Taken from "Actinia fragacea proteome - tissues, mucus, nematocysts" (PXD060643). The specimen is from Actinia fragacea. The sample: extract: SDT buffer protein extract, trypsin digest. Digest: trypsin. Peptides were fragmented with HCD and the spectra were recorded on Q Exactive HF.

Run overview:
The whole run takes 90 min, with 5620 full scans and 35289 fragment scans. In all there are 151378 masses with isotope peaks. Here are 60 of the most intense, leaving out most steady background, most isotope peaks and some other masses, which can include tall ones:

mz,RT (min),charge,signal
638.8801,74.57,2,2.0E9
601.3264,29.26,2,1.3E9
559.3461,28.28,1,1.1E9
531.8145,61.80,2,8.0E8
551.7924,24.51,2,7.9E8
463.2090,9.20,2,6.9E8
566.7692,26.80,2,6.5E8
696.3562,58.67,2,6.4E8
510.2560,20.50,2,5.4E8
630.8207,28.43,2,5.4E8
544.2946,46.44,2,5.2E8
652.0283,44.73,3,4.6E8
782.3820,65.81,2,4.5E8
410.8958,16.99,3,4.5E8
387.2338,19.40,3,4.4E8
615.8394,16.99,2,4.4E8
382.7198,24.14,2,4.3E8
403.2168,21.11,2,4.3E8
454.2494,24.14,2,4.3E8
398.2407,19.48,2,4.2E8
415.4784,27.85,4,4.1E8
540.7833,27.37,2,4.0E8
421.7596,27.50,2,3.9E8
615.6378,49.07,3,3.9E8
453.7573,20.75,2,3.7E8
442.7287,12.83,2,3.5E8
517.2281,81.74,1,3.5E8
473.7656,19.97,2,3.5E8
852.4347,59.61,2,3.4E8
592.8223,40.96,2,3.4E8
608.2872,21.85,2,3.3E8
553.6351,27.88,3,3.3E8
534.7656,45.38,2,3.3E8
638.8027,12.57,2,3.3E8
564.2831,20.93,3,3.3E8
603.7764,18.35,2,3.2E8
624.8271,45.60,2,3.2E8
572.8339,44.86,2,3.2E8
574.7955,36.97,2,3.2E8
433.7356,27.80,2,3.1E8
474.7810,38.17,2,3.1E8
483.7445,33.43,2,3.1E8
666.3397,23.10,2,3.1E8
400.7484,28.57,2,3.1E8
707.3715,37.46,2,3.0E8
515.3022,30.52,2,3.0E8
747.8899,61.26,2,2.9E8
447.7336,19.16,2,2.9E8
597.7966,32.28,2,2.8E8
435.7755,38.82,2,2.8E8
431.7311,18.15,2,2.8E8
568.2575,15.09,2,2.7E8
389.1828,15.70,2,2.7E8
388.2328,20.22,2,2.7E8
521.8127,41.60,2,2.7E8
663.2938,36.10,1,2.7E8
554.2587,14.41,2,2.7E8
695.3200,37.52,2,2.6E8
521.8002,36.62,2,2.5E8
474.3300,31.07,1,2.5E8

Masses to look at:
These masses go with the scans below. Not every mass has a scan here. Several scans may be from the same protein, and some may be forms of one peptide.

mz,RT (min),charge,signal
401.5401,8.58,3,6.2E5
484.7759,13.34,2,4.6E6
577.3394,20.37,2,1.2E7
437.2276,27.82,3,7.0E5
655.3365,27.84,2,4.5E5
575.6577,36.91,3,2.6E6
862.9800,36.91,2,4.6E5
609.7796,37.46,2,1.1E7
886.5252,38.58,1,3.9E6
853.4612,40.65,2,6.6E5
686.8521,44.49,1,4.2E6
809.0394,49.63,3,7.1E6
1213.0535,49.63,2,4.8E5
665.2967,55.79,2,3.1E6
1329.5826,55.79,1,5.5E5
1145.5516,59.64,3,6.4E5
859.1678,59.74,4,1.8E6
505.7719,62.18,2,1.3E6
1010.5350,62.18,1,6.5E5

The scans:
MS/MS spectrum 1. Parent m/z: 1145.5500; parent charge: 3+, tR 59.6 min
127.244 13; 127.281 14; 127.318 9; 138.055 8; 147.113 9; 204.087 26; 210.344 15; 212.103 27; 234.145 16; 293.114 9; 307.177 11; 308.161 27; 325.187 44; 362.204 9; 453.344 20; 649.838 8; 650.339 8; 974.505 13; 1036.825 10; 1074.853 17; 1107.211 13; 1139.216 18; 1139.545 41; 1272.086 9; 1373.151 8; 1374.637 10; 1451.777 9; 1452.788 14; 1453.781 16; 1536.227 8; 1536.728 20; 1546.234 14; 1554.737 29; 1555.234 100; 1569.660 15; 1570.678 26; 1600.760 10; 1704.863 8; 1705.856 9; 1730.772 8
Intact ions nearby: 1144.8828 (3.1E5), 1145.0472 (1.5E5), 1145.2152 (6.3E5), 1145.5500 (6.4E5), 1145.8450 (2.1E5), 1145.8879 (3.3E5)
Assignments:
m/z 147.113: y1
m/z 212.103: b2
m/z 234.145: y2
m/z 307.177: b3-H2O
m/z 308.161: b3-NH3
m/z 325.187: b3
m/z 362.204: y3
m/z 1036.825: y28^3
m/z 1139.216: precursor-NH3^3
m/z 1139.545: precursor-NH3^3 M+1
m/z 1536.227: b28^2
m/z 1536.728: b28^2 M+1
m/z 1546.234: y28-NH3^2
m/z 1554.737: y28^2
m/z 1555.234: y28^2 M+1
Rank 1: NPLPSAGTLRQ[Deamidated]EMMPETLPDRSEVASFDQSK via the M+2 peak
Conf.: about even

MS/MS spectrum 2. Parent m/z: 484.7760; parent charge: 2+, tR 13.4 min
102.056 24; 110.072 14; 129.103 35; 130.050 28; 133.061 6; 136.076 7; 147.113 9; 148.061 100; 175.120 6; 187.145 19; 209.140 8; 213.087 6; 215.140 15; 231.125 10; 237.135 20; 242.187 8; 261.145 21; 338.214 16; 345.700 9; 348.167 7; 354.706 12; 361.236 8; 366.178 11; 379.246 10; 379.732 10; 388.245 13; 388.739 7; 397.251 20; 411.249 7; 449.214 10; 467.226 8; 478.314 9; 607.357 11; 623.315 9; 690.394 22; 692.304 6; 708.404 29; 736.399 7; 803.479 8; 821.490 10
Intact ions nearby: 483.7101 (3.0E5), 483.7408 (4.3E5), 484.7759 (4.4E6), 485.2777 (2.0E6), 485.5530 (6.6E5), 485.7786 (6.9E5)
Assignments:
m/z 102.056: E immonium
m/z 110.072: H immonium
m/z 130.050: y1-H2O
m/z 148.061: y1
m/z 187.145: int. TL-CO
m/z 209.140: int. HV-CO
m/z 215.140: int. TL
m/z 237.135: int. HV
m/z 242.187: b2
m/z 261.145: y2
m/z 345.700: b6-H2O^2
m/z 348.167: int. HVE-H2O
m/z 354.706: b6^2
m/z 361.236: b3-H2O
m/z 366.178: int. HVE
m/z 379.246: b3
m/z 411.249: b7^2
m/z 467.226: int. HVET
m/z 478.314: b4
m/z 607.357: b5
m/z 690.394: b6-H2O
m/z 708.404: b6
m/z 803.479: b7-H2O
m/z 821.490: b7
Rank 1: LKHVETLE
Conf.: almost certain

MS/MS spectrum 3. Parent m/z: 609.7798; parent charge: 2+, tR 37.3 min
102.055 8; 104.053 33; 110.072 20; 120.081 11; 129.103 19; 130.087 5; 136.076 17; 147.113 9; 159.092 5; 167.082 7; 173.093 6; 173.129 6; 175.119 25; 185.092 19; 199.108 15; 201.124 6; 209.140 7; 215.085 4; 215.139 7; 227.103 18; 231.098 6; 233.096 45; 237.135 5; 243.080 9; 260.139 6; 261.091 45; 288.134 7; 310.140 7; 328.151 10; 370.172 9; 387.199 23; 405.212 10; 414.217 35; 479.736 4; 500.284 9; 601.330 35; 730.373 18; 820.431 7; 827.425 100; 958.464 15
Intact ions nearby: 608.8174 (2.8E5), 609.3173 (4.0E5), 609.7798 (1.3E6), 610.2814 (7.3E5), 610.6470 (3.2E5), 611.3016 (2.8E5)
Assignments:
m/z 102.055: a1
m/z 104.053: M immonium
m/z 175.119: y1
m/z 199.108: int. PE-CO
m/z 215.139: int. TL
m/z 227.103: int. PE
m/z 231.098: int. ET
m/z 233.096: a2
m/z 243.080: b2-H2O
m/z 261.091: b2
m/z 310.140: int. PET-H2O
m/z 328.151: int. PET
m/z 370.172: y3-NH3
m/z 387.199: y3
m/z 405.212: y7-H2O^2
m/z 414.217: y7^2
m/z 479.736: y8^2
m/z 500.284: y4
m/z 601.330: y5
m/z 730.373: y6
m/z 827.425: y7
m/z 958.464: y8
Rank 1: EMMPETLPDR
Conf.: almost certain

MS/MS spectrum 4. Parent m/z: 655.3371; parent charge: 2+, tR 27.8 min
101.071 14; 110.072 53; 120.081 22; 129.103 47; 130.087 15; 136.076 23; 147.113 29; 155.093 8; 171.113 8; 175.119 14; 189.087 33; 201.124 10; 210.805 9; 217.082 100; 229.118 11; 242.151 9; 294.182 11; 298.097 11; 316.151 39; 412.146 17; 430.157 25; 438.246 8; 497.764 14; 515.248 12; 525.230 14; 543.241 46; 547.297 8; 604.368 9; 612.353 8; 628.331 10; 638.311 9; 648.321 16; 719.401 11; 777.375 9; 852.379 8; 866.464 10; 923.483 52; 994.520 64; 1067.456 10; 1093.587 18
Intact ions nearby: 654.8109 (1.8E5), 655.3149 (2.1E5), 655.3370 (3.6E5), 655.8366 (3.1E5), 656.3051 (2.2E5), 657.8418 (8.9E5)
Assignments:
m/z 120.081: F immonium
m/z 129.103: y1-H2O
m/z 130.087: y1-NH3
m/z 147.113: y1
m/z 171.113: int. VA
m/z 189.087: a2
m/z 201.124: int. EV-CO
m/z 217.082: b2
m/z 229.118: int. EV
m/z 316.151: b3
m/z 497.764: y9^2
m/z 547.297: y10^2
m/z 604.368: y5
m/z 719.401: y6
m/z 866.464: y7
m/z 923.483: y8
m/z 994.520: y9
m/z 1093.587: y10
Rank 1: SEVAGFDQ[Deamidated]SKLK
Conf.: highly likely

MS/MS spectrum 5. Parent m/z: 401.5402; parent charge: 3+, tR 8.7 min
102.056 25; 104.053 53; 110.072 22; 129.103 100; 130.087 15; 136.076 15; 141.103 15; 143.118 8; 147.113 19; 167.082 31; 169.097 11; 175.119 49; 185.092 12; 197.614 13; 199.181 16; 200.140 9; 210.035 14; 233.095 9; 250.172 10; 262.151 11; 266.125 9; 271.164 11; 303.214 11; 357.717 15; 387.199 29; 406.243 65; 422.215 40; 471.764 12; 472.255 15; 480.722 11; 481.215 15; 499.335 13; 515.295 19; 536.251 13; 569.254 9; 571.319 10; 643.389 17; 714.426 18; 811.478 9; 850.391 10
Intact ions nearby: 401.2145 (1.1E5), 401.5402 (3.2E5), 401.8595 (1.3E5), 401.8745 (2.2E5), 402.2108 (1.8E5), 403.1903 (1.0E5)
Assignments:
m/z 102.056: a1
m/z 104.053: M immonium
m/z 175.119: y1
m/z 233.095: a2
m/z 271.164: y7^3
m/z 357.717: y6^2
m/z 387.199: y3
m/z 406.243: y7^2
m/z 471.764: y8^2
m/z 515.295: y4
m/z 643.389: y5
m/z 714.426: y6
m/z 811.478: y7
Rank 1: EMMPAKKPDR
Conf.: almost certain

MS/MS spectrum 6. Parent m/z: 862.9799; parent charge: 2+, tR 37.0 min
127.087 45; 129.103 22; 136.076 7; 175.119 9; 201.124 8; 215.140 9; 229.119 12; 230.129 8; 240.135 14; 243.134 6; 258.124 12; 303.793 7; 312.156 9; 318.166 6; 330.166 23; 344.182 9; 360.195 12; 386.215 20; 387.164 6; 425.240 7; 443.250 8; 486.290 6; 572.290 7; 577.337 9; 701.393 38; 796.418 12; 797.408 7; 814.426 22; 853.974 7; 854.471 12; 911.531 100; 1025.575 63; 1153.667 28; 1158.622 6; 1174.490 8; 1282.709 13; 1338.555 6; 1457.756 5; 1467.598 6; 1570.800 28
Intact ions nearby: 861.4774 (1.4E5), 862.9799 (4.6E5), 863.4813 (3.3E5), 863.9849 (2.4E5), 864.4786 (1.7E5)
Assignments:
m/z 175.119: y1
m/z 201.124: a2
m/z 215.140: int. TL
m/z 229.119: b2
m/z 243.134: int. LE
m/z 312.156: b3-H2O
m/z 330.166: b3
m/z 344.182: int. ETL
m/z 425.240: b4-H2O
m/z 443.250: b4
m/z 572.290: b5
m/z 577.337: y11^2
m/z 701.393: y7
m/z 796.418: b7-H2O
m/z 797.408: b7-NH3
m/z 814.426: b7
m/z 853.974: precursor-H2O^2
m/z 854.471: precursor-NH3^2
m/z 911.531: y9
m/z 1025.575: y10
m/z 1153.667: y11
m/z 1282.709: y12
Rank 1: VETLEKNPLPSAGTLR
Conf.: almost certain

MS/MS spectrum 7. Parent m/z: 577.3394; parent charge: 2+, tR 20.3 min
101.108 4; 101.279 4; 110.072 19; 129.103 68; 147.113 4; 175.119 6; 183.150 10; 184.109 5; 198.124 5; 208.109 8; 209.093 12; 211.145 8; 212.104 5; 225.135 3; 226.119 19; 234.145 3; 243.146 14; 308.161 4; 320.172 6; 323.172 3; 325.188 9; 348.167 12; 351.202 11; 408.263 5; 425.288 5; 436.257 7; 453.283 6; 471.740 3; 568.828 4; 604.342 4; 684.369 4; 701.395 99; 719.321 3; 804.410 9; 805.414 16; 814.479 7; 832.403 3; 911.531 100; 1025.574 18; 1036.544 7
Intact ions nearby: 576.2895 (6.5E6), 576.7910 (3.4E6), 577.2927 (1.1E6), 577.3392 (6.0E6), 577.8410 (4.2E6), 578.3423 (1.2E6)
Relative to scan 6, this peptide measures about 571.28 Da lighter. The peaks in common include scan 6's y1, y7, y9 and y10. Shifted by that mass: that scan's b7 to 243.146 (b2 here).
Assignments:
m/z 101.108: a1
m/z 175.119: y1
m/z 183.150: int. PL-CO
m/z 184.109: int. NP-CO
m/z 211.145: int. PL
m/z 212.104: int. NP
m/z 225.135: b2-H2O
m/z 226.119: b2-NH3
m/z 243.146: b2
m/z 323.172: b3-NH3
m/z 325.188: int. NPL
m/z 351.202: y7^2
m/z 425.288: a4
m/z 436.257: b4-NH3
m/z 453.283: b4
m/z 568.828: precursor-NH3^2
m/z 604.342: y6
m/z 684.369: y7-NH3
m/z 701.395: y7
m/z 814.479: y8
m/z 911.531: y9
m/z 1025.574: y10
Rank 1: KNPLPSAGTLR
Conf.: almost certain

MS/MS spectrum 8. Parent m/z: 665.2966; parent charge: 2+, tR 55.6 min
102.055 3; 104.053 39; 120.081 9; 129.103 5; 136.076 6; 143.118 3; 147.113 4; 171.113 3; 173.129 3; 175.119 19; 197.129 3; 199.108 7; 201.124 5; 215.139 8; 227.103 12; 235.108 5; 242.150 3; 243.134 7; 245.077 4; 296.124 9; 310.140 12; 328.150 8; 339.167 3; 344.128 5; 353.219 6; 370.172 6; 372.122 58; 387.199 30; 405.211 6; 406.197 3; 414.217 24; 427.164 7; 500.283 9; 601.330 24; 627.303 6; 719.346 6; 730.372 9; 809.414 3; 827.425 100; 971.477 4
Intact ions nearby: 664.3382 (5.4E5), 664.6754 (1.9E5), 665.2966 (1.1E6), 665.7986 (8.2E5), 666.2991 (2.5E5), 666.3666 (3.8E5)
Against scan 3, the neutral mass is about 111.03 Da heavier. The peaks in common include scan 3's y1, y3, y4, y5, y6, y7 and y7^2. Moved by the same mass: that scan's b2 to 372.122 (b3 here).
Assignments:
m/z 102.055: E immonium
m/z 104.053: M immonium
m/z 175.119: y1
m/z 197.129: int. TL-H2O
m/z 199.108: int. PE-CO
m/z 215.139: int. TL
m/z 227.103: int. PE
m/z 310.140: int. PET-H2O
m/z 328.150: int. PET
m/z 344.128: a3
m/z 370.172: y3-NH3
m/z 372.122: b3
m/z 387.199: y3
m/z 405.211: y7-H2O^2
m/z 414.217: y7^2
m/z 500.283: y4
m/z 601.330: y5
m/z 730.372: y6
m/z 809.414: y7-H2O
m/z 827.425: y7
Rank 1: [Gln->pyro-Glu]-QEMMPETLPDR
Conf.: almost certain

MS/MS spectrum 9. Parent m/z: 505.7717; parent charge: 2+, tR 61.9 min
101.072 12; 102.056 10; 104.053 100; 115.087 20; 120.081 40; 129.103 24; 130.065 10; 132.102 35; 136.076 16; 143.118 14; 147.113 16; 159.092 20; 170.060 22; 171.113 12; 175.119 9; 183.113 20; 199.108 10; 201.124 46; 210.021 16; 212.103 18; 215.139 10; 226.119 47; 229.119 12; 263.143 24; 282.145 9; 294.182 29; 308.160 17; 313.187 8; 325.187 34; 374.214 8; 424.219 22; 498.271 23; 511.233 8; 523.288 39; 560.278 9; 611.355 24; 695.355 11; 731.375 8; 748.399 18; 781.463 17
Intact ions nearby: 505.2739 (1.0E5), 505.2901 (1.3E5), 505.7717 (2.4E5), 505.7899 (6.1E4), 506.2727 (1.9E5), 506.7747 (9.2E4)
Assignments:
m/z 101.072: Q immonium
m/z 104.053: M immonium
m/z 132.102: y1
m/z 212.103: b2
m/z 263.143: y2
m/z 308.160: b3-NH3
m/z 325.187: b3
m/z 424.219: int. PTPQ
m/z 523.288: b5
m/z 731.375: b7-NH3
m/z 748.399: b7
Rank 1: NPLPTPQML
Conf.: almost certain

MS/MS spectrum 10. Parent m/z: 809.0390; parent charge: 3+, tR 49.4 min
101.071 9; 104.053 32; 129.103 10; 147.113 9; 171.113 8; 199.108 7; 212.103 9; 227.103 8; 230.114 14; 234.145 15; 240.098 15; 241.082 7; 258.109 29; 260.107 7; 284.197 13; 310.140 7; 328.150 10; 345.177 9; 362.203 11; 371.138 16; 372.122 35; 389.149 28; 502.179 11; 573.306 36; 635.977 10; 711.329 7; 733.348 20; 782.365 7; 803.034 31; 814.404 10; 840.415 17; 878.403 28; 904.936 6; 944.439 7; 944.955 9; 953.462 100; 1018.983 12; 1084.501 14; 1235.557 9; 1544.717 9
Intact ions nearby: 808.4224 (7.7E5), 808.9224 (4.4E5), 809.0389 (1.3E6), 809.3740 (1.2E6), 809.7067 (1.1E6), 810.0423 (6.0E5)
Assignments:
m/z 101.071: a1
m/z 104.053: M immonium
m/z 129.103: y1-H2O
m/z 147.113: y1
m/z 171.113: int. VA
m/z 199.108: int. PE-CO
m/z 227.103: int. PE
m/z 230.114: a2
m/z 234.145: y2
m/z 240.098: b2-H2O
m/z 241.082: b2-NH3
m/z 258.109: b2
m/z 310.140: int. PET-H2O
m/z 328.150: int. PET
m/z 345.177: y3-NH3
m/z 362.203: y3
m/z 371.138: b3-H2O
m/z 372.122: b3-NH3
m/z 389.149: b3
m/z 502.179: b4-H2O
m/z 711.329: y6
m/z 733.348: y13^2
m/z 782.365: y7
m/z 803.034: precursor-H2O^3
m/z 840.415: y15^2
m/z 904.936: y16^2
m/z 944.955: y17-NH3^2
m/z 953.462: y17^2
m/z 1018.983: y18^2
m/z 1084.501: y19^2
Rank 1: QEMMPETLPDRSEVASFDQSK
Conf.: almost certain

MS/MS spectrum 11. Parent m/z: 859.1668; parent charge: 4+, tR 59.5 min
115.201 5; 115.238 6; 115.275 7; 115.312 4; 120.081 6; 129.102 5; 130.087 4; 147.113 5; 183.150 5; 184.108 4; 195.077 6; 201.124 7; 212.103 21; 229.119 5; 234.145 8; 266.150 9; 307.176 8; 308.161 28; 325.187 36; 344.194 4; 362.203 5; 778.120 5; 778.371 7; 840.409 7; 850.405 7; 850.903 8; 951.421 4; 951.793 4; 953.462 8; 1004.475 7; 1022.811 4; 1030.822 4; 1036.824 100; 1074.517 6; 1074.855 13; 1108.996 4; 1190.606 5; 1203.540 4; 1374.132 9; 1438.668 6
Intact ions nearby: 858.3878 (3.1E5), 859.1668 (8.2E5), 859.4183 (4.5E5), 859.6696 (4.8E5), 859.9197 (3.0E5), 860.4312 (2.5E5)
Assignments:
m/z 120.081: F immonium
m/z 129.102: y1-H2O
m/z 130.087: y1-NH3
m/z 147.113: y1
m/z 184.108: a2
m/z 195.077: b2-NH3
m/z 201.124: int. EV-CO
m/z 212.103: b2
m/z 229.119: int. EV
m/z 234.145: y2
m/z 307.176: b3-H2O
m/z 308.161: b3-NH3
m/z 325.187: b3
m/z 344.194: y3-H2O
m/z 362.203: y3
m/z 840.409: y15^2
m/z 951.793: y25^3
m/z 953.462: y17^2
m/z 1004.475: y27^3
m/z 1036.824: y28^3
m/z 1074.517: y29^3
m/z 1074.855: y29^3 M+1
Rank 1: NPLPSAGTLRQ[Deamidated]EMMPETLPDRSEVASFDQSK via the M+1 peak
Conf.: more likely than not
Could also be: NPLPSAGTLRQEMMPETLPDRSEVASFDQSK via the M+2 peak (less likely)
Deamidation and a 13C precursor both add about 1 Da.

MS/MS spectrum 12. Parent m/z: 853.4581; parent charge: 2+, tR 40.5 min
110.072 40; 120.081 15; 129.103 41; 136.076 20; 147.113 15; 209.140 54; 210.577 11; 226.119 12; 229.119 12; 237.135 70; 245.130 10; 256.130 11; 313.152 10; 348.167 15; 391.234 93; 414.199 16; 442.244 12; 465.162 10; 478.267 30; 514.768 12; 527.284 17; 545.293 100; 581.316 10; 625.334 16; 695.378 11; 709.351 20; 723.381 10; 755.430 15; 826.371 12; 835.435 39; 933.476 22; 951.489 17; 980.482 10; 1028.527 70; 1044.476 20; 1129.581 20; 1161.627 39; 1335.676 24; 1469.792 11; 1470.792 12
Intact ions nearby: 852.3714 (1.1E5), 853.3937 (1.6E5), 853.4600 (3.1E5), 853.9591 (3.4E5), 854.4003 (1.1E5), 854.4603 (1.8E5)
Assignments:
m/z 110.072: H immonium
m/z 209.140: a2
m/z 229.119: int. VE
m/z 237.135: b2
m/z 256.130: int. PSA
m/z 313.152: int. PSAG
m/z 348.167: b3-H2O
m/z 414.199: int. PSAGT
m/z 527.284: y6-H2O
m/z 545.293: y6
m/z 581.316: b10^2
m/z 709.351: b6
m/z 755.430: y8
m/z 933.476: b8-H2O
m/z 951.489: b8
m/z 1161.627: b10
m/z 1469.792: y14
m/z 1470.792: y14 M+1
Rank 1: HVETLEKNPLPSAGTL
Conf.: more likely than not

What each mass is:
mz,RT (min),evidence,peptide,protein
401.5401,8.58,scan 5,EMMPAKKPDR,Microtubule-associated protein futsch-like (A0A6P8ICI1)
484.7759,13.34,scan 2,LKHVETLE,Microtubule-associated protein futsch-like (A0A6P8ICI1)
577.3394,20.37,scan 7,KNPLPSAGTLR,Microtubule-associated protein futsch-like (A0A6P8ICI1)
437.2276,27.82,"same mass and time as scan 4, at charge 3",SEVAGFDQ[Deamidated]SKLK,Microtubule-associated protein futsch-like (A0A6P8ICI1)
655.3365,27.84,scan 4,SEVAGFDQ[Deamidated]SKLK,Microtubule-associated protein futsch-like (A0A6P8ICI1)
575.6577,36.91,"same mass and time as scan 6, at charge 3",VETLEKNPLPSAGTLR,Microtubule-associated protein futsch-like (A0A6P8ICI1)
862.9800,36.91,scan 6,VETLEKNPLPSAGTLR,Microtubule-associated protein futsch-like (A0A6P8ICI1)
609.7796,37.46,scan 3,EMMPETLPDR,Microtubule-associated protein futsch-like (A0A6P8ICI1)
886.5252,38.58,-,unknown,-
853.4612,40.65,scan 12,HVETLEKNPLPSAGTL (uncertain),"Microtubule-associated protein futsch-like (A0A6P8ICI1), if the peptide is right"
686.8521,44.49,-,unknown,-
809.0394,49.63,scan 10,QEMMPETLPDRSEVASFDQSK,Microtubule-associated protein futsch-like (A0A6P8ICI1)
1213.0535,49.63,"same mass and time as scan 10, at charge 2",QEMMPETLPDRSEVASFDQSK,Microtubule-associated protein futsch-like (A0A6P8ICI1)
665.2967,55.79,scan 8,[Gln->pyro-Glu]-QEMMPETLPDR,Microtubule-associated protein futsch-like (A0A6P8ICI1)
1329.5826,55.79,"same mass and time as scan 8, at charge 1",[Gln->pyro-Glu]-QEMMPETLPDR,Microtubule-associated protein futsch-like (A0A6P8ICI1)
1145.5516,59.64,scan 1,NPLPSAGTLRQ[Deamidated]EMMPETLPDRSEVASFDQSK via the M+2 peak (uncertain),"Microtubule-associated protein futsch-like (A0A6P8ICI1), if the peptide is right"
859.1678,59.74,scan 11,NPLPSAGTLRQ[Deamidated]EMMPETLPDRSEVASFDQSK via the M+1 peak (uncertain),Microtubule-associated protein futsch-like (A0A6P8ICI1)
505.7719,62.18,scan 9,NPLPTPQML,Microtubule-associated protein futsch-like (A0A6P8ICI1)
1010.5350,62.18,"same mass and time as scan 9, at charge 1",NPLPTPQML,Microtubule-associated protein futsch-like (A0A6P8ICI1)

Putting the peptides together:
- Scans 2, 3, 4, 5, 6, 7, 8, 9, 10 and 11: 10 peptides of Microtubule-associated protein futsch-like (LOC116298974, A0A6P8ICI1, Actinia tenebrosa). These scans cover residues 181-189, 192-213 and 248-287 of its 348 residues. Scans 1 and 12 may belong here too.